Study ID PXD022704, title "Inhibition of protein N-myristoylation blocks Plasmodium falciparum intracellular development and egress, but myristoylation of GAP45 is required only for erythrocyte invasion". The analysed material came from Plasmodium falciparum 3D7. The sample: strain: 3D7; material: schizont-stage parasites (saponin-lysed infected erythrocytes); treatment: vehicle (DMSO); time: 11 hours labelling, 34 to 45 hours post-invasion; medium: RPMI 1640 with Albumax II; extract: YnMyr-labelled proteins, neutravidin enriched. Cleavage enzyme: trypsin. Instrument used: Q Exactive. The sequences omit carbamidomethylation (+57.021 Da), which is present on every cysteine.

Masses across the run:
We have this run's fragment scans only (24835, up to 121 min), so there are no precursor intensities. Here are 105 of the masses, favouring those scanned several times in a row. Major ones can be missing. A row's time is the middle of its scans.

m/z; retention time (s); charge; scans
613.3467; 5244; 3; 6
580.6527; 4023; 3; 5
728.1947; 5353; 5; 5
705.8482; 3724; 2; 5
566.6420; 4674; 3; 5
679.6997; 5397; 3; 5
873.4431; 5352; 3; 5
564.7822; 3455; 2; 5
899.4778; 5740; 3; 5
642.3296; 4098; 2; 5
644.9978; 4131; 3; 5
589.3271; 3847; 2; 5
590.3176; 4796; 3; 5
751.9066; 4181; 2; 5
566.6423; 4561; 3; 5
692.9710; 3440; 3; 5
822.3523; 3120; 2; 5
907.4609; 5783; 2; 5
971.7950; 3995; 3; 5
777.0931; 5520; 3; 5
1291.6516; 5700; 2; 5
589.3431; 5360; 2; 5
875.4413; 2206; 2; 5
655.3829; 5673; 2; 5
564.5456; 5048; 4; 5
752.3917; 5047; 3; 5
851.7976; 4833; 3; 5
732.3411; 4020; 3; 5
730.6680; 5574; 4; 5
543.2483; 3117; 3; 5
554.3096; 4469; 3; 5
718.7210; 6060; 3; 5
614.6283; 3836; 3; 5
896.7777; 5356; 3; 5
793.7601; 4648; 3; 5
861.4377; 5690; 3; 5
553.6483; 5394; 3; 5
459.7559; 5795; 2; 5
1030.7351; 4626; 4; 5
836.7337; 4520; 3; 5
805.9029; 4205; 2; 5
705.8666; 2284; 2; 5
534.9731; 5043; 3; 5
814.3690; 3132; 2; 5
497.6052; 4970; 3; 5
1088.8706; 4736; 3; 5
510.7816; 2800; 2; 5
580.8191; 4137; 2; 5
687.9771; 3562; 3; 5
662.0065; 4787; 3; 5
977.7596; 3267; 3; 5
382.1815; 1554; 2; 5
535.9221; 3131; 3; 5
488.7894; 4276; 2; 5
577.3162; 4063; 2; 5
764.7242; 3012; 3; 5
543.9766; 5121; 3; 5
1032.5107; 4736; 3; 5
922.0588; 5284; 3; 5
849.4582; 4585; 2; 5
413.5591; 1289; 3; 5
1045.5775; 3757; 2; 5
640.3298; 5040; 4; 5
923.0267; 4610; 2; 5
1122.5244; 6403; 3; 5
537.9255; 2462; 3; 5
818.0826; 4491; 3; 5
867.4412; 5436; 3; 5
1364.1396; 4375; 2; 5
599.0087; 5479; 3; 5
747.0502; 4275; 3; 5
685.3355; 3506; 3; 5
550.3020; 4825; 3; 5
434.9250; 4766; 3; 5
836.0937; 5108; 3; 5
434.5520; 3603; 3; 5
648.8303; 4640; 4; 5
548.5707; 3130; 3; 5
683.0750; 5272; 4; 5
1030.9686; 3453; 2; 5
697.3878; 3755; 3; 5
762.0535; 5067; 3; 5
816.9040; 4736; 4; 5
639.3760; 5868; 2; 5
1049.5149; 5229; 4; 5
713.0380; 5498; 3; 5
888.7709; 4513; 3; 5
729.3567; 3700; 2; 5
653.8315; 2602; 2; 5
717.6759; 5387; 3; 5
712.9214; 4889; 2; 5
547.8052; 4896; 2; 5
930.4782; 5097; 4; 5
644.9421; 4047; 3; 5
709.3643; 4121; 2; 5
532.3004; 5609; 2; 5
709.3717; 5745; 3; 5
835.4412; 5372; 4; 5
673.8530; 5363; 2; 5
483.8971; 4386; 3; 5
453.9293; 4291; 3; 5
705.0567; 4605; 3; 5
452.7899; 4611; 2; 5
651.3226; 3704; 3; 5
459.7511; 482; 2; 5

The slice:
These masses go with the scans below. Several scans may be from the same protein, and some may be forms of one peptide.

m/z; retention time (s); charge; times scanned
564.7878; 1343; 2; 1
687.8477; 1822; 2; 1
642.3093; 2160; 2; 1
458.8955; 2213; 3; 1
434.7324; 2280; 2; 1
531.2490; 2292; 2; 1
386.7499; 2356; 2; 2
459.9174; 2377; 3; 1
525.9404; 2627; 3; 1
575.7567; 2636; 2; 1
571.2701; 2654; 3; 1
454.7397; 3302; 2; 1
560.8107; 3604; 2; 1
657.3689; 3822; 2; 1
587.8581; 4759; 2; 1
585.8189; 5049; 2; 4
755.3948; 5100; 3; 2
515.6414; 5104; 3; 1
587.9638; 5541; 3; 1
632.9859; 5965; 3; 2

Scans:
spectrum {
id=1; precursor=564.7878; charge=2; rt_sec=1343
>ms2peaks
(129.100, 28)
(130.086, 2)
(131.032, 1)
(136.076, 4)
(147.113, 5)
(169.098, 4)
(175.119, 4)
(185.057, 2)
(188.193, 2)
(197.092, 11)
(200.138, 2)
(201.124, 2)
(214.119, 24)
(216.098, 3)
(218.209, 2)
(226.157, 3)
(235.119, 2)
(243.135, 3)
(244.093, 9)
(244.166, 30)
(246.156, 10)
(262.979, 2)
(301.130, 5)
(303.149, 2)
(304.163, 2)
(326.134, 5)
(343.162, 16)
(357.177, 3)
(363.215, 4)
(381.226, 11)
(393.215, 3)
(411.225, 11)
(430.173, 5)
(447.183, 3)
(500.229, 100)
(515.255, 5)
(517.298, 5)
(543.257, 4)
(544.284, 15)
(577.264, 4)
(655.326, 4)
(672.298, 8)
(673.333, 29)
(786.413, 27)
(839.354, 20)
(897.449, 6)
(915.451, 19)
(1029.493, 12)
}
Annotation: y1 +K (147.113) | y2 +P (244.166) | y3 +H (381.226) | y4 +Y (544.284) | y5 +E (673.333) | y6 +L (786.413) | y7 +E (915.451) | y8 +N (1029.493) | y8(2+) (515.255) | b2 +VN (214.119) | b3 +E (343.162) | y1-NH3 (130.086) | y2-H2O (226.157) | y3-H2O (363.215) | y5-H2O (655.326) | y7-H2O (897.449) | b2-NH3 (197.092) | b3-NH3 (326.134) | int NE-CO (216.098) | int HP (235.119) | int EL (243.135) | int NE (244.093) | int YH (301.130) | int NEL (357.177) | int EYH (430.173) | int LEYH (543.257) | Imm-Y (136.076)
Plausible peptides:
1. VNELEYHPK (prob. 99%)
From: Glutaminyl-peptide cyclotransferase, putative (PF3D7_1446900, A0A144A3U7)

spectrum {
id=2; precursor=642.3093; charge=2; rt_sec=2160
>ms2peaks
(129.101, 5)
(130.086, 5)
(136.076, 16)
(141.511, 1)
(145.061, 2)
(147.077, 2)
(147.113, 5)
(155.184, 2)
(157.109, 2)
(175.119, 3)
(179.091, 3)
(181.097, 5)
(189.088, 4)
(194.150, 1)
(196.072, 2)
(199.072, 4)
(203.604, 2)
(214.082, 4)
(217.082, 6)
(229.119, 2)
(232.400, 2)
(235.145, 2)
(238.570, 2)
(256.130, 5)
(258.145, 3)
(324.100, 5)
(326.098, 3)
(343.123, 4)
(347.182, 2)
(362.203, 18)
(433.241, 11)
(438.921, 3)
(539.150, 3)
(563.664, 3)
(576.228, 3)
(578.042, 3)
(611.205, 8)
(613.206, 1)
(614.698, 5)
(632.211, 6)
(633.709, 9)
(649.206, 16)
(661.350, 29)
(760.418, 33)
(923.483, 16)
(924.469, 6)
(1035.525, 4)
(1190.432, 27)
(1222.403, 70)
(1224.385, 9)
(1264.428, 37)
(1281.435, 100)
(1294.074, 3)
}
Annotation: y1 +K (147.113) | y3 +SQ (362.203) | y4 +A (433.241) | y6 +DL (661.350) | y7 +V (760.418) | y8 +Y (923.483) | b2 +GS (145.061) | y1-H2O (129.101) | y1-NH3 (130.086) | y2-NH3 (258.145) | b3-H2O (214.082) | b4-H2O (343.123) | Imm-Y (136.076)
Plausible peptides:
1. GSSEYVDLASQK (prob. 99%)
From: MtN3-like protein (PF3D7_0216600, O96245)

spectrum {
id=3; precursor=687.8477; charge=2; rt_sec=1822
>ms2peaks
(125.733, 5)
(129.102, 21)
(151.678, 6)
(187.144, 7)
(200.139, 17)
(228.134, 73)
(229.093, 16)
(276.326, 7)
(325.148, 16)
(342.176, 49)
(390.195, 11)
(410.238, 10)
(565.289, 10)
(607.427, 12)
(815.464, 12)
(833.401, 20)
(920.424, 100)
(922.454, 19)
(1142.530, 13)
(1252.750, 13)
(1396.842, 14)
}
Annotation: y3 +NEK (390.195) | y7 (833.401) | y8 +S (920.424) | b2 +IN (228.134) | b3 +N (342.176) | y1-H2O (129.102) | y10-H2O(2+) (565.289) | b3-NH3 (325.148) | a2 (200.139) | int NN (229.093)
Plausible peptides:
1. INNISSNIENEK (prob. 90%)
From: Filament assembling protein, putative (PF3D7_0803200, Q8IAN2)

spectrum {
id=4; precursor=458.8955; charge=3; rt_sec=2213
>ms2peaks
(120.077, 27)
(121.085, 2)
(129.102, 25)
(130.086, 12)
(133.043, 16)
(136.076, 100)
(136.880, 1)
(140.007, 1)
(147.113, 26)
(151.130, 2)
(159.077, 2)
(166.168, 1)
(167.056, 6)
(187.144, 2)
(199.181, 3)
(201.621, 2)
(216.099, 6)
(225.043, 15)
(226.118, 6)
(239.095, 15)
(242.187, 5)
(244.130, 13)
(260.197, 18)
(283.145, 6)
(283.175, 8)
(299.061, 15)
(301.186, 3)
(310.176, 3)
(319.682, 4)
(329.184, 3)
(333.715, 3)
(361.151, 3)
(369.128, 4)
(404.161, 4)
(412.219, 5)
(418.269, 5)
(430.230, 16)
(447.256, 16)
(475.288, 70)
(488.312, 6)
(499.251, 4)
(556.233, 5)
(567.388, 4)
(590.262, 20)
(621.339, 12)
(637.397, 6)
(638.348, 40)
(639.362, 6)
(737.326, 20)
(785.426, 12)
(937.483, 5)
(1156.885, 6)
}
Annotation: y1 +K (147.113) | y2 +L (260.197) | y4 +GT (418.269) | y5 +G (475.288) | y6 +Y (638.348) | y6(2+) (319.682) | y7 +F (785.426) | b2 +KD (244.130) | b4 +SV (430.230) | b5 +C (590.262) | b6 +F (737.326) | y1-H2O (129.102) | y1-NH3 (130.086) | y2-H2O (242.187) | b2-H2O (226.118) | b4-H2O (412.219) | int GT (159.077) | int GGT (216.099) | int GGTL (329.184) | Imm-C(cam) (133.043) | Imm-Y (136.076)
Plausible peptides:
1. KDSVCFYGGTLK (prob. 99%)
From: Prodrug activation and resistance esterase (PF3D7_0709700, Q8IBZ2)

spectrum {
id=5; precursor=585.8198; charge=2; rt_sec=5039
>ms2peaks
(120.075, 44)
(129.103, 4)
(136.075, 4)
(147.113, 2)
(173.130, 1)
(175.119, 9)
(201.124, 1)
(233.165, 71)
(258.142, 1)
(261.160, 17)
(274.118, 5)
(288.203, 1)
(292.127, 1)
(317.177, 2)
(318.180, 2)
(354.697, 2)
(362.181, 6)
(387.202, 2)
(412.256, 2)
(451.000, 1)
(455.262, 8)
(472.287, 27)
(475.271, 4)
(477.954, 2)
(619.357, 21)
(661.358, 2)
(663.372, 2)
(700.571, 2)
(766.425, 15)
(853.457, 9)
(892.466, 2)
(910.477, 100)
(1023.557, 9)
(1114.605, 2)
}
Annotation: y1 +R (175.119) | y2 +L (288.203) | y4 +PS (472.287) | y5 +F (619.357) | y6 +F (766.425) | y7 +S (853.457) | y8 +G (910.477) | y9 +L (1023.557) | b2 +FL (261.160) | b3 +G (318.180) | y4-NH3 (455.262) | y8-H2O (892.466) | b4-H2O (387.202) | a2 (233.165) | int SL-CO (173.130) | int SL (201.124) | int GSF-H2O (274.118) | int GSF (292.127)
Plausible peptides:
1. FLGSFFPSLR (prob. 99%)
From: Prodrug activation and resistance esterase (PF3D7_0709700, Q8IBZ2)

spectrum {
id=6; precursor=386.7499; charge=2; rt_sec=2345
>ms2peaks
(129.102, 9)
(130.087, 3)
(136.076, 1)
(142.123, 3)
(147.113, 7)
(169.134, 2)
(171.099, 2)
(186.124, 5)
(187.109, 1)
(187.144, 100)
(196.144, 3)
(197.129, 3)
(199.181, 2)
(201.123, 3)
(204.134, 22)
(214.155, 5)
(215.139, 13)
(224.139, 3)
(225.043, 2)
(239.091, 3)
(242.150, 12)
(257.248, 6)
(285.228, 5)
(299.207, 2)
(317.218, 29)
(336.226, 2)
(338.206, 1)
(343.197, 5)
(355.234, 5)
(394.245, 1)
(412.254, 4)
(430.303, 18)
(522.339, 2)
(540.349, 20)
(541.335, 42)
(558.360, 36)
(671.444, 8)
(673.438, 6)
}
Annotation: y1 +K (147.113) | y2 +G (204.134) | y3 +L (317.218) | y4 +I (430.303) | y5 +Q (558.360) | y6 +L (671.444) | y6(2+) (336.226) | b2 +TL (215.139) | b3 +Q (343.197) | y1-H2O (129.102) | y1-NH3 (130.087) | y2-H2O (186.124) | y2-NH3 (187.109) | y3-H2O (299.207) | y5-NH3 (541.335) | b2-H2O (197.129) | a2 (187.144) | int LQ-CO (214.155) | int LQ (242.150) | int LQI (355.234) | int QILG (412.254)
Plausible peptides:
1. TLQILGK (prob. 95%)
From: Prodrug activation and resistance esterase (PF3D7_0709700, Q8IBZ2)

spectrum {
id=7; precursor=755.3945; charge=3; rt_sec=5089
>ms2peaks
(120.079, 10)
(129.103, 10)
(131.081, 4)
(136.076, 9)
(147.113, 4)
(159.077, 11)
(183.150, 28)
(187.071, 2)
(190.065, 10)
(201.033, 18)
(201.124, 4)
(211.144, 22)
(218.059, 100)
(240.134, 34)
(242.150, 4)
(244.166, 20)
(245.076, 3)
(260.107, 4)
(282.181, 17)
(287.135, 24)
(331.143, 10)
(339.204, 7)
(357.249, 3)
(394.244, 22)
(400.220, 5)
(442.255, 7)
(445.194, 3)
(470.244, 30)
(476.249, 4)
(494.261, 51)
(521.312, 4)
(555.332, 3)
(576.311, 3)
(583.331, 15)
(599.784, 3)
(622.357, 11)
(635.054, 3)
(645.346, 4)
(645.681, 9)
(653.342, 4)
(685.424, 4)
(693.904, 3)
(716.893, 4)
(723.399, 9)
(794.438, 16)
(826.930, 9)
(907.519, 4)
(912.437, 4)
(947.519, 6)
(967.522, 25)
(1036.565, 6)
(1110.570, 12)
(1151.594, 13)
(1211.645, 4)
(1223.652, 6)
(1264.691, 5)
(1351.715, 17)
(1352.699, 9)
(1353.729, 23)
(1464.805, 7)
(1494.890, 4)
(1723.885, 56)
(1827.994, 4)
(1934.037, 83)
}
Annotation: y1 +K (147.113) | y4 +PSY (494.261) | y5 +K (622.357) | y6 +T (723.399) | y7 +A (794.438) | y8 +L (907.519) | y9 +E (1036.565) | y10 +D (1151.594) | y10(2+) (576.311) | y11 +I (1264.691) | y12 +S (1351.715) | y13 +I (1464.805) | y15(2+) +GM (826.930) | y16 +A (1723.885) | y18 +PL (1934.037) | y18(2+) (967.522) | y18(3+) (645.346) | b2 +GC (218.059) | b3 +I (331.143) | y1-H2O (129.103) | y4-H2O (476.249) | a2 (190.065) | int IP-CO (183.150) | int IS (201.124) | int IP (211.144) | int LAG (242.150) | int DE (245.076) | int AGM (260.107) | int PLA (282.181) | int PLAG (339.204) | int SIDE (445.194) | int PLAGM (470.244) | int PLAGMI (583.331) | Imm-Y (136.076)
Plausible peptides:
1. GCIPLAGMISIDELATKPSYK (prob. 99%)
From: Prodrug activation and resistance esterase (PF3D7_0709700, Q8IBZ2)
Probable co-eluting peptide: SAQLYDFIQSLPK/2 at m/z 755.40, with b2 (159.077) | y2 (244.166) | b3 (287.135) | y3 (357.249) | b4 (400.220) | y6 (685.424) | y8 (947.519)

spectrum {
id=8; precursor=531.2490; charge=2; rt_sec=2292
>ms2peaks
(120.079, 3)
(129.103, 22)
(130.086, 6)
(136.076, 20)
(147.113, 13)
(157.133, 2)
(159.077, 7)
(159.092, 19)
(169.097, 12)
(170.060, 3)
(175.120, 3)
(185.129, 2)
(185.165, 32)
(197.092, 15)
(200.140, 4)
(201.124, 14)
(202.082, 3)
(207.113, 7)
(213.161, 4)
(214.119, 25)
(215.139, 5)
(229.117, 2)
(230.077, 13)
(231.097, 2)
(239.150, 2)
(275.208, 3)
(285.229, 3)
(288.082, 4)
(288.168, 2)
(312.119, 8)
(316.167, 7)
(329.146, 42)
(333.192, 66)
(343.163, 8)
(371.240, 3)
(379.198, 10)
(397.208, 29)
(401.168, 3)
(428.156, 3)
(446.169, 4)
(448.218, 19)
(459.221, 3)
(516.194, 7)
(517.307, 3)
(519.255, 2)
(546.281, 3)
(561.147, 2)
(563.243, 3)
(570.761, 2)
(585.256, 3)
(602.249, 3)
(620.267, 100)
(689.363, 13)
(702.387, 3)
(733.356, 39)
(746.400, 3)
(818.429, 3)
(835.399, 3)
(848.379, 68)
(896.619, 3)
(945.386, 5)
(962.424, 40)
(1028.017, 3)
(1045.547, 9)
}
Annotation: none
Plausible peptides: none found

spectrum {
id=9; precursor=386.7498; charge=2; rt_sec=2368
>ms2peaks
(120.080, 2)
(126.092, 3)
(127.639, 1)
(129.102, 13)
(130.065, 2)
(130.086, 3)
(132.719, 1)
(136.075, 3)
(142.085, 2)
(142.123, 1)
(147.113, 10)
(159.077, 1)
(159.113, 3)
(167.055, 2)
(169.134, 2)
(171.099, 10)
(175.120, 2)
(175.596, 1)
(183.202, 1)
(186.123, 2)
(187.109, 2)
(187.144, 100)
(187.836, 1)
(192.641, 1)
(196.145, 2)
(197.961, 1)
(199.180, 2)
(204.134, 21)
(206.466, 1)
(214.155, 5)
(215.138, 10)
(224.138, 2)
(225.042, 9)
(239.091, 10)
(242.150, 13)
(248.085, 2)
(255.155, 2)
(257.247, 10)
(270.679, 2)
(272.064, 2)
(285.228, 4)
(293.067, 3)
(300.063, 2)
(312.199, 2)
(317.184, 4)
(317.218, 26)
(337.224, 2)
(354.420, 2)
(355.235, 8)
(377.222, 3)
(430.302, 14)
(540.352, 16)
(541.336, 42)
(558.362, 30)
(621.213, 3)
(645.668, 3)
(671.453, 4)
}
The same precursor as scan 6 and at about the same time. Recurring here: that scan's b2, y1, y2, y3, y4 and y5.
Annotation: y1 +K (147.113) | y2 +G (204.134) | y3 +L (317.218) | y4 +I (430.302) | y5 +Q (558.362) | b2 +TL (215.138) | y1-H2O (129.102) | y1-NH3 (130.086) | y2-H2O (186.123) | y2-NH3 (187.109) | y5-NH3 (541.336) | a2 (187.144) | int LQ-CO (214.155) | int LQ (242.150) | int LQI (355.235)
Plausible peptides:
1. TLQILGK (prob. 95%)
From: Prodrug activation and resistance esterase (PF3D7_0709700, Q8IBZ2)

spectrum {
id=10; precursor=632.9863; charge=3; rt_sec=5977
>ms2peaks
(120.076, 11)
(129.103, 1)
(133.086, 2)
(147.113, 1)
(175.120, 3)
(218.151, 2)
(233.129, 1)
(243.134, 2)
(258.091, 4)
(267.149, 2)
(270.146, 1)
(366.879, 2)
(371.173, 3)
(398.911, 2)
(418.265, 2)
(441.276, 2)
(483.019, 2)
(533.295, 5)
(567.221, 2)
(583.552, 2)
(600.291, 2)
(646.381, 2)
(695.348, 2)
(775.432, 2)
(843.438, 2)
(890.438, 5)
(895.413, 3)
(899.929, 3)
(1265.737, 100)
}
Annotation: y1 +K (147.113) | y2 +A (218.151) | y4 +SL (418.265) | y5 +D (533.295) | y5(2+) (267.149) | y6 +I (646.381) | y7 +E (775.432) | y8 +D (890.438) | b6 (600.291) | y1-H2O (129.103) | b7-H2O (695.348)
Plausible peptides:
1. AASPCIIFFDEIDSLAK (prob. 99%)
From: Putative cell division cycle ATPase (PF07_0047, P46468)

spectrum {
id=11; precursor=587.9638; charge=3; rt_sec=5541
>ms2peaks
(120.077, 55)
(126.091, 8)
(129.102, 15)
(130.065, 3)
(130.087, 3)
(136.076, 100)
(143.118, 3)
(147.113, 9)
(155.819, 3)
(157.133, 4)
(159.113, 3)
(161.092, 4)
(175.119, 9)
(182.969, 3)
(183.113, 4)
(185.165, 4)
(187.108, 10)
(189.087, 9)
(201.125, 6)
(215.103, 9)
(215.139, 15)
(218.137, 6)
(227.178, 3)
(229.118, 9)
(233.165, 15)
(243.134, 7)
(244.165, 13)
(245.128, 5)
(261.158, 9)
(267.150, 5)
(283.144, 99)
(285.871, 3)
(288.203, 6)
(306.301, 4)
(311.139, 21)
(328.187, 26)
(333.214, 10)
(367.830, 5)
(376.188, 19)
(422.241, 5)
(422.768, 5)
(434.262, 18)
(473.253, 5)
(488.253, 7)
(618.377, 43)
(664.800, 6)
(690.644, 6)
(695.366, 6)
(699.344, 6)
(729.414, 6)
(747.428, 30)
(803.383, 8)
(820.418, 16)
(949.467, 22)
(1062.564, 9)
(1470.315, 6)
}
Annotation: none
Plausible peptides: unknown

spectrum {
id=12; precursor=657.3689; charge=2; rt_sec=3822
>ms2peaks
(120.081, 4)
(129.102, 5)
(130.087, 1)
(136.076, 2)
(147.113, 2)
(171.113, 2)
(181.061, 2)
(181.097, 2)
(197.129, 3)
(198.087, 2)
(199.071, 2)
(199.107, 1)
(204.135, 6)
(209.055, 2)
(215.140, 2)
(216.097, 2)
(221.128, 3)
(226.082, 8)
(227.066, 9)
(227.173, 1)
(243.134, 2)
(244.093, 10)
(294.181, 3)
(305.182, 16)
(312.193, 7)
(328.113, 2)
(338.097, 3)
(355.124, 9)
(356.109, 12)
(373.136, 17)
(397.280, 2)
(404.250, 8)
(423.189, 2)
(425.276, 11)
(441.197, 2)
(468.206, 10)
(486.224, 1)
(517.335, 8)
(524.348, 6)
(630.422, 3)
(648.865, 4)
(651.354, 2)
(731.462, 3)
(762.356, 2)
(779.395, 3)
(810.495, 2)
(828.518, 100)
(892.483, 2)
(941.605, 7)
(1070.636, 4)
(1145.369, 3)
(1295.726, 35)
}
Annotation: y1 +K (147.113) | y2 +G (204.135) | y3 +T (305.182) | y4 +V (404.250) | y5 +L (517.335) | y6 +L (630.422) | y7 +T (731.462) | y8 +P (828.518) | y9 +L (941.605) | b2 +QD (244.093) | b3 +E (373.136) | b4 +L (486.224) | y1-H2O (129.102) | y1-NH3 (130.087) | b2-H2O (226.082) | b2-NH3 (227.066) | b3-H2O (355.124) | b3-NH3 (356.109) | b4-H2O (468.206) | b7-H2O (779.395) | b8-H2O (892.483) | a2 (216.097) | int PT-CO (171.113) | int PT-H2O (181.097) | int TL-H2O (197.129) | int PT (199.107) | int TL (215.140) | int LL (227.173) | int EL (243.134) | int LPT-H2O (294.181) | int LPT (312.193) | int LPTL (425.276) | int PTLLV (524.348)
Plausible peptides:
1. QDELPTLLVTGK (prob. 99%)
From: Glutaminyl-peptide cyclotransferase, putative (PF3D7_1446900, A0A144A3U7)

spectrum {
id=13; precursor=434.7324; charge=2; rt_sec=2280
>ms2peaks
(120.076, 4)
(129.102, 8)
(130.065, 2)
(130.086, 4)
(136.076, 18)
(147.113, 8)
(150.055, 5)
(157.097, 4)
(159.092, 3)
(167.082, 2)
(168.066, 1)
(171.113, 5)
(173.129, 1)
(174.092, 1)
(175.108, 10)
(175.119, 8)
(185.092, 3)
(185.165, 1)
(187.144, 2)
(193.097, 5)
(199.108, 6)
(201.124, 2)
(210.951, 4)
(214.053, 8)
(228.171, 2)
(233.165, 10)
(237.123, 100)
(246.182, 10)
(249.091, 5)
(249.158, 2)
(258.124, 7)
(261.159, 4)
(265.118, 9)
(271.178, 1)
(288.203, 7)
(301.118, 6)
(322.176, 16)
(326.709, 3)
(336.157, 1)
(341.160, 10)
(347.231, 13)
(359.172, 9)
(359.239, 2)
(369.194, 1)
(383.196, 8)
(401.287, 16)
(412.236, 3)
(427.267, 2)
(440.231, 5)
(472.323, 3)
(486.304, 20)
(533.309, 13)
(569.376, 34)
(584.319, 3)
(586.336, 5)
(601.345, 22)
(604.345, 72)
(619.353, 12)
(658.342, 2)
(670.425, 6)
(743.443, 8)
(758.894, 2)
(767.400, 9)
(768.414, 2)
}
Annotation: y1 +K (147.113) | y2 +V (246.182) | y3 +T (347.231) | y4 +W (533.309) | y5 +A (604.345) | y6 +Y (767.400) | b2 +TY (265.118) | b3 +A (336.157) | y1-H2O (129.102) | y1-NH3 (130.086) | y2-H2O (228.171) | y5-H2O (586.336) | a2 (237.123) | int TV-CO (173.129) | int TV (201.124) | int AW (258.124) | int AWT-H2O (341.160) | int AWT (359.172) | Imm-Y (136.076) | Imm-W (159.092)
Plausible peptides:
1. TYAWTVK (prob. 99%)
From: Prodrug activation and resistance esterase (PF3D7_0709700, Q8IBZ2)

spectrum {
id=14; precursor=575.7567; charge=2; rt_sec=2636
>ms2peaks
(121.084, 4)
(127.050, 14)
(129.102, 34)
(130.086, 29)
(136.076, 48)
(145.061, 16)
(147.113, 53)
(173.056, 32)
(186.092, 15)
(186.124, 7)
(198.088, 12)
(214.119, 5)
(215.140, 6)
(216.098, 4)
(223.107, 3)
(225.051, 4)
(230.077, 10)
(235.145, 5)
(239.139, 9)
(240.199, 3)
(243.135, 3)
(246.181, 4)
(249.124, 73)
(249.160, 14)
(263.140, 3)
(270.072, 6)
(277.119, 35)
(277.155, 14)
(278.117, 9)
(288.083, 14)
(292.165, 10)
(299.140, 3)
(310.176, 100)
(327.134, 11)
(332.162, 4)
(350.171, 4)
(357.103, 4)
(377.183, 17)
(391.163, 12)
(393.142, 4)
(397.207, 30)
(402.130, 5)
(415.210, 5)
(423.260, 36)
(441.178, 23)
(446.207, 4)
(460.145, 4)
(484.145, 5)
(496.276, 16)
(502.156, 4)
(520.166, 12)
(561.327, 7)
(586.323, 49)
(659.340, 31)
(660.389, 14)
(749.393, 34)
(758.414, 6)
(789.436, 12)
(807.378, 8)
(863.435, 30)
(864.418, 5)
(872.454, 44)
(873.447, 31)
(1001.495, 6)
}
Annotation: y1 +K (147.113) | y2 +Y (310.176) | y3 +I (423.260) | y4 +Y (586.323) | y5 +Y (749.393) | y6 +N (863.435) | b2 +DG (173.056) | b3 +D (288.083) | b4 +N (402.130) | y1-H2O (129.102) | y1-NH3 (130.086) | y2-H2O (292.165) | b3-H2O (270.072) | a2 (145.061) | int DN (230.077) | int YI-CO (249.160) | int YI (277.155) | int YY-CO (299.140) | int YY (327.134) | int DNY (393.142) | int NYY (441.178) | Imm-Y (136.076)
Plausible peptides:
1. DGDNYYIYK (prob. 99%)
From: Prodrug activation and resistance esterase (PF3D7_0709700, Q8IBZ2)

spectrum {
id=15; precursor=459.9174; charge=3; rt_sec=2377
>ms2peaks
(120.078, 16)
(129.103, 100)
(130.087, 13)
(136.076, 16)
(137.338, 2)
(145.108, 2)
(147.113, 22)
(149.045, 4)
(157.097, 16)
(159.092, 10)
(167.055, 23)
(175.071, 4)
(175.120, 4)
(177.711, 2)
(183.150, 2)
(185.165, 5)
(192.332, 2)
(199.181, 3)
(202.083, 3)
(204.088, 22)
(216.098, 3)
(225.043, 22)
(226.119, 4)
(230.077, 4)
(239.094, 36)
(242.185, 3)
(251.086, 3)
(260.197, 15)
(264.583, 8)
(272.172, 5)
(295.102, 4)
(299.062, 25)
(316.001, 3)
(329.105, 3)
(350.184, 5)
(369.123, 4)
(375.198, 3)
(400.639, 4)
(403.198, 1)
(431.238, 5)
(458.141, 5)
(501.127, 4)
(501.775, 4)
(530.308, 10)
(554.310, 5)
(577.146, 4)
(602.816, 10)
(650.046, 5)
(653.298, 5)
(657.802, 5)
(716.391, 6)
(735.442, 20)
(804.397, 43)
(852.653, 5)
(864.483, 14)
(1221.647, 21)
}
Annotation: y1 +K (147.113) | y2 +L (260.197) | y6 (735.442) | y7 +E (864.483) | y9(2+) +DK (554.310) | y10 +N (1221.647) | b2 +GV (157.097) | y1-NH3 (130.087) | y2-H2O (242.185) | y10-NH3(2+) (602.816) | a2 (129.103) | int ND-CO (202.083) | int TN (216.098) | int ND (230.077)
Plausible peptides:
1. GVNDKETNFLLK (prob. 99%)
From: Putative cell division cycle ATPase (PF07_0047, P46468)

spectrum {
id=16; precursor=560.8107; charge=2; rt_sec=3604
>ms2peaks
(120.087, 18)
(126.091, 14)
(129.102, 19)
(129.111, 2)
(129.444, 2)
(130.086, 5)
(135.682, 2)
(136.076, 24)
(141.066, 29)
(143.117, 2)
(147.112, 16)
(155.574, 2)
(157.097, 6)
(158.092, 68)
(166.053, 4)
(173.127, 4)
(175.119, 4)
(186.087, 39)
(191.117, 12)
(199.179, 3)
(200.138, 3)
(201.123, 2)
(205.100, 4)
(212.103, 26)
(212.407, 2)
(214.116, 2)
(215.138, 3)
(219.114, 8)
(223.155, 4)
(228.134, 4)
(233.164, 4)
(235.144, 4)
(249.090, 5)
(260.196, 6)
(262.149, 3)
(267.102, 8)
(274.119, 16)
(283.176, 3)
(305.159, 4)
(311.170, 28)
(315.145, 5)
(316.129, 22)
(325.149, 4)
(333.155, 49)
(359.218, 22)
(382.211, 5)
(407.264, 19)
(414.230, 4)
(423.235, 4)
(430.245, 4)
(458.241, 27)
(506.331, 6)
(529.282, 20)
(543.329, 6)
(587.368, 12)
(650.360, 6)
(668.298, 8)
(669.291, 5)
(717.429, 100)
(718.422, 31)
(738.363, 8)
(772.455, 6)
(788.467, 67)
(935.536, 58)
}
Annotation: y1 +K (147.112) | y2 +L (260.196) | y3 +F (407.264) | y4 +V (506.331) | y6 +PN (717.429) | y6(2+) (359.218) | y7 +A (788.467) | y8 +F (935.536) | b2 +NA (186.087) | b3 +F (333.155) | y1-H2O (129.102) | y1-NH3 (130.086) | b3-H2O (315.145) | b3-NH3 (316.129) | a2 (158.092) | a3 (305.159) | int AF-CO (191.117) | int PN (212.103) | int NV (214.116) | int AF (219.114) | int PNV (311.170) | int APNV (382.211) | int PNVF (458.241)
Plausible peptides:
1. NAFAPNVFLK (prob. 99%)
From: Glutaminyl-peptide cyclotransferase, putative (PF3D7_1446900, A0A144A3U7)

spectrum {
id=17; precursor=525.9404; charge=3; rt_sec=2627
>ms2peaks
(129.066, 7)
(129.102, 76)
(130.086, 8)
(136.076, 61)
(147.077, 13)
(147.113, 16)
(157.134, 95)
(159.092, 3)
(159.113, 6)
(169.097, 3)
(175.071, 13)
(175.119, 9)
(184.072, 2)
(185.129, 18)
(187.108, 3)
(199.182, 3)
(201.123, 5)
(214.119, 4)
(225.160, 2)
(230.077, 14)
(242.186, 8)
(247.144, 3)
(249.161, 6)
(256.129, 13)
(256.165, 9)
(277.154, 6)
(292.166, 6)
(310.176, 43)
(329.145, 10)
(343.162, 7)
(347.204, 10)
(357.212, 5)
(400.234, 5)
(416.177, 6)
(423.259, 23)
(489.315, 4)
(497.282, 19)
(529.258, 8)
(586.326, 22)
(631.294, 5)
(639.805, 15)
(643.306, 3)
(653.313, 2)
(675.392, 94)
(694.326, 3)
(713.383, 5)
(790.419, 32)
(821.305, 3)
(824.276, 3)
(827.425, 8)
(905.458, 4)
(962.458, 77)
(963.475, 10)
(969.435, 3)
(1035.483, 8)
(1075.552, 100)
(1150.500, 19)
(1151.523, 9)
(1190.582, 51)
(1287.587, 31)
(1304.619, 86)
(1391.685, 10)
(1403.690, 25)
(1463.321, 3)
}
Relative to scan 14, the neutral mass is about 425.30 Da heavier. Recurring here: that scan's y1, y2, y3 and y4. Shifted by that mass: that scan's b3 to 713.383 (b7 here), b4 to 827.425 (b8 here).
Annotation: y1 +K (147.113) | y2 +Y (310.176) | y3 +I (423.259) | y4 +Y (586.326) | y8 (1035.483) | y9 +D (1150.500) | y10(2+) +K (639.805) | y11 +L (1391.685) | b2 +AI (185.129) | b7 (713.383) | b8 +N (827.425) | y1-H2O (129.102) | y1-NH3 (130.086) | y2-H2O (292.166) | y2-NH3(2+) (147.077) | y10-NH3(2+) (631.294) | a2 (157.134) | int LKD (357.212) | int KDGD (416.177) | Imm-Y (136.076)
Plausible peptides:
1. AILKDGDNYYIYK (prob. 99%)
From: Prodrug activation and resistance esterase (PF3D7_0709700, Q8IBZ2)

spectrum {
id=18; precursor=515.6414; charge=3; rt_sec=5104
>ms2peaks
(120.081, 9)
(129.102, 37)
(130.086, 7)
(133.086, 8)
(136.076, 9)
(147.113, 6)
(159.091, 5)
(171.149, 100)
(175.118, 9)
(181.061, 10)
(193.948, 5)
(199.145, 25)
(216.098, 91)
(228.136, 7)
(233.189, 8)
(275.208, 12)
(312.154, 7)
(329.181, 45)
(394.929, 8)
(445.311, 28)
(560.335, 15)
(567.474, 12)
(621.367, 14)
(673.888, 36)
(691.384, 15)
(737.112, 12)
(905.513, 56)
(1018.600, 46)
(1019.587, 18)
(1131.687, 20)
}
Annotation: y1 +K (147.113) | y2 +K (275.208) | y4 +GL (445.311) | y5 +D (560.335) | y6 +M (691.384) | y8 +TL (905.513) | y9 +L (1018.600) | y10 +L (1131.687) | y12(2+) +SQ (673.888) | b2 +VV (199.145) | y1-H2O (129.102) | y1-NH3 (130.086) | y11-H2O(2+) (621.367) | a2 (171.149) | int SQ (216.098) | int SQL (329.181)
Plausible peptides:
1. VVSQLLTLMDGLKK (prob. 99%)
From: Putative cell division cycle ATPase (PF07_0047, P46468)

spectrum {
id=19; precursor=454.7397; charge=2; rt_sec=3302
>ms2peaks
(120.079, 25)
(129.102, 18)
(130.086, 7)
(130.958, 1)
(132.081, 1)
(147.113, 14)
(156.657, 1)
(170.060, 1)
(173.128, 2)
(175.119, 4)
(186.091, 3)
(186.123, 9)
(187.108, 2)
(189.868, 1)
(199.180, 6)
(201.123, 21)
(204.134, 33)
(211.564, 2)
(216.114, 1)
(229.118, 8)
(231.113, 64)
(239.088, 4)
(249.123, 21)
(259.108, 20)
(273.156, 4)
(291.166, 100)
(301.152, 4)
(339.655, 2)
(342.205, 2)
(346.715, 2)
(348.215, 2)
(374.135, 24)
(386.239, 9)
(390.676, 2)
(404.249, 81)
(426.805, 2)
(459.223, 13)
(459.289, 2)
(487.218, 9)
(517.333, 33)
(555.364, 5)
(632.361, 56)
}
Annotation: y1 +K (147.113) | y2 +G (204.134) | y3 +S (291.166) | y4 +L (404.249) | y5 +L (517.333) | y6 +D (632.361) | y1-H2O (129.102) | y1-NH3 (130.086) | y2-H2O (186.123) | y2-NH3 (187.108) | y3-H2O (273.156) | y4-H2O (386.239) | b2-H2O (259.108) | b3-H2O (374.135) | b4-H2O (487.218) | a2 (249.123) | int LS-CO (173.128) | int LS (201.123) | int DL (229.118) | int DLL (342.205) | Imm-F (120.079)
Plausible peptides:
1. EFDLLSGK (prob. 99%)
From: Glutaminyl-peptide cyclotransferase, putative (PF3D7_1446900, A0A144A3U7)

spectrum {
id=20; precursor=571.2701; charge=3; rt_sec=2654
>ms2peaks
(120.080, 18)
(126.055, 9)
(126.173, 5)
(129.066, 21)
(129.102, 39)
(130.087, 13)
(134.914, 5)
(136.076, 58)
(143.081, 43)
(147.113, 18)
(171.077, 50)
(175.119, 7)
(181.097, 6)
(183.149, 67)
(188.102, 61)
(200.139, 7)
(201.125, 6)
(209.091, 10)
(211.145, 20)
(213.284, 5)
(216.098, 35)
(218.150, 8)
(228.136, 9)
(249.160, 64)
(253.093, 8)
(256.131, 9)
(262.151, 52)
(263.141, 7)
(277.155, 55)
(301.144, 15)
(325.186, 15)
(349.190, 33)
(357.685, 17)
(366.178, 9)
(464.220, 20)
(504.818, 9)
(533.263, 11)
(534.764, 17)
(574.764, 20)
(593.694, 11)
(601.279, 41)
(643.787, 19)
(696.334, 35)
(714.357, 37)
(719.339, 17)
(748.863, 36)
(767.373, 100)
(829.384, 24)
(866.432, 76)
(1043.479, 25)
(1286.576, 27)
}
Annotation: y1 +K (147.113) | y2 +A (218.150) | y3 +M (349.190) | y4 +D (464.220) | y5 +H (601.279) | y5(2+) (301.144) | y6 +I (714.357) | y6(2+) (357.685) | y7 +D (829.384) | y9 +DV (1043.479) | y11 +NE (1286.576) | y11(2+) (643.787) | y13(2+) +PL (748.863) | b2 +NT (216.098) | y1-H2O (129.102) | y1-NH3 (130.087) | y2-H2O (200.139) | y2-NH3 (201.125) | a2 (188.102) | int PLN (325.186) | int DIH (366.178)
Plausible peptides:
1. NTPLNEDVDIHDMAK (prob. 99%)
From: Putative cell division cycle ATPase (PF07_0047, P46468)

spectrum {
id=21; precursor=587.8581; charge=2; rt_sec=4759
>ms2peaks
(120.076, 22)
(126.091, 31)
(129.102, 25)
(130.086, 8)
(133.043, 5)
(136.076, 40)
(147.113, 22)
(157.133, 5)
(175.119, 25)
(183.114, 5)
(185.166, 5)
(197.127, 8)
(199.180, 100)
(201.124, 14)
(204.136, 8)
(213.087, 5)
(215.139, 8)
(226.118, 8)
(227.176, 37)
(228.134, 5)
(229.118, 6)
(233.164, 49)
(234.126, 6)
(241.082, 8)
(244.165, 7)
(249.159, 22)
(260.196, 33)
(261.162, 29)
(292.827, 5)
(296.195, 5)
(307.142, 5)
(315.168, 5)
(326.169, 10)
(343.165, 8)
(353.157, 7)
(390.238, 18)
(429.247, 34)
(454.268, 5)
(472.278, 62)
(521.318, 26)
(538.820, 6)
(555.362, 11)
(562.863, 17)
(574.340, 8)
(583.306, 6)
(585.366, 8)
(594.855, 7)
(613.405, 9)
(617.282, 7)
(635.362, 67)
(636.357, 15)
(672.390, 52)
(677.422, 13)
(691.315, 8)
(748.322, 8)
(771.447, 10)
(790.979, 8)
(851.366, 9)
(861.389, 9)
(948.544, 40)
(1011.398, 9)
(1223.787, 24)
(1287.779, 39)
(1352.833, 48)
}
Annotation: y1 +K (147.113) | y2 +L (260.196) | y4 +PD (472.278) | y5 +L (585.366) | y6 +S (672.390) | y8 +YI (948.544) | b2 +LI (227.176) | b3 +Y (390.238) | y1-H2O (129.102) | y1-NH3 (130.086) | y4-H2O (454.268) | a2 (199.180) | int LPD (326.169) | Imm-Y (136.076)
Plausible peptides:
1. LIYISLPDLK (prob. 99%)
From: Putative cell division cycle ATPase (PF07_0047, P46468)

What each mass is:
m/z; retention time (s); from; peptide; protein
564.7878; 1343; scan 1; VNELEYHPK; Glutaminyl-peptide cyclotransferase, putative (A0A144A3U7)
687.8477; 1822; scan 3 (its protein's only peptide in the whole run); INNISSNIENEK; Filament assembling protein, putative (Q8IAN2) (rests on one peptide)
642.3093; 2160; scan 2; GSSEYVDLASQK; MtN3-like protein (O96245)
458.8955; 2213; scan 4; KDSVCFYGGTLK; Prodrug activation and resistance esterase (Q8IBZ2)
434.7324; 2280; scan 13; TYAWTVK; Prodrug activation and resistance esterase (Q8IBZ2)
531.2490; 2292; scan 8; not assigned; -
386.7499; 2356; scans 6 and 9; TLQILGK; Prodrug activation and resistance esterase (Q8IBZ2)
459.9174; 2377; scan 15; GVNDKETNFLLK; PF07_0047
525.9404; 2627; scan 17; AILKDGDNYYIYK; Prodrug activation and resistance esterase (Q8IBZ2)
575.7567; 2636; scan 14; DGDNYYIYK; Prodrug activation and resistance esterase (Q8IBZ2)
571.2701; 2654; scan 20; NTPLNEDVDIHDMAK; PF07_0047
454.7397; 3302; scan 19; EFDLLSGK; Glutaminyl-peptide cyclotransferase, putative (A0A144A3U7)
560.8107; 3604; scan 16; NAFAPNVFLK; Glutaminyl-peptide cyclotransferase, putative (A0A144A3U7)
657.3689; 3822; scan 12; QDELPTLLVTGK; Glutaminyl-peptide cyclotransferase, putative (A0A144A3U7)
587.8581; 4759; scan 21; LIYISLPDLK; PF07_0047
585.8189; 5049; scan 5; FLGSFFPSLR; Prodrug activation and resistance esterase (Q8IBZ2)
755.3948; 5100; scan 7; GCIPLAGMISIDELATKPSYK; Prodrug activation and resistance esterase (Q8IBZ2)
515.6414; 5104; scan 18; VVSQLLTLMDGLKK; PF07_0047
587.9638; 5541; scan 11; not assigned; -
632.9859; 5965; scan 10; AASPCIIFFDEIDSLAK; PF07_0047

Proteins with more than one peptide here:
- Scans 1, 12, 16 and 19: 4 peptides of Glutaminyl-peptide cyclotransferase, putative (PF3D7_1446900, A0A144A3U7). These scans cover residues 133-140, 268-276, 338-349 and 364-373 of its 383 residues.
- Scans 4, 5, 6, 7, 9, 13, 14 and 17: 7 peptides of Prodrug activation and resistance esterase (PF3D7_0709700, Q8IBZ2). These scans cover residues 41-47, 80-92, 188-194, 206-226, 235-244 and 307-318 of its 368 residues.
- Scans 10, 15, 18, 20 and 21: 5 peptides of Putative cell division cycle ATPase (PF07_0047, P46468). These scans cover residues 320-331, 647-660, 1025-1041, 1097-1106 and 1118-1132 of its 1229 residues.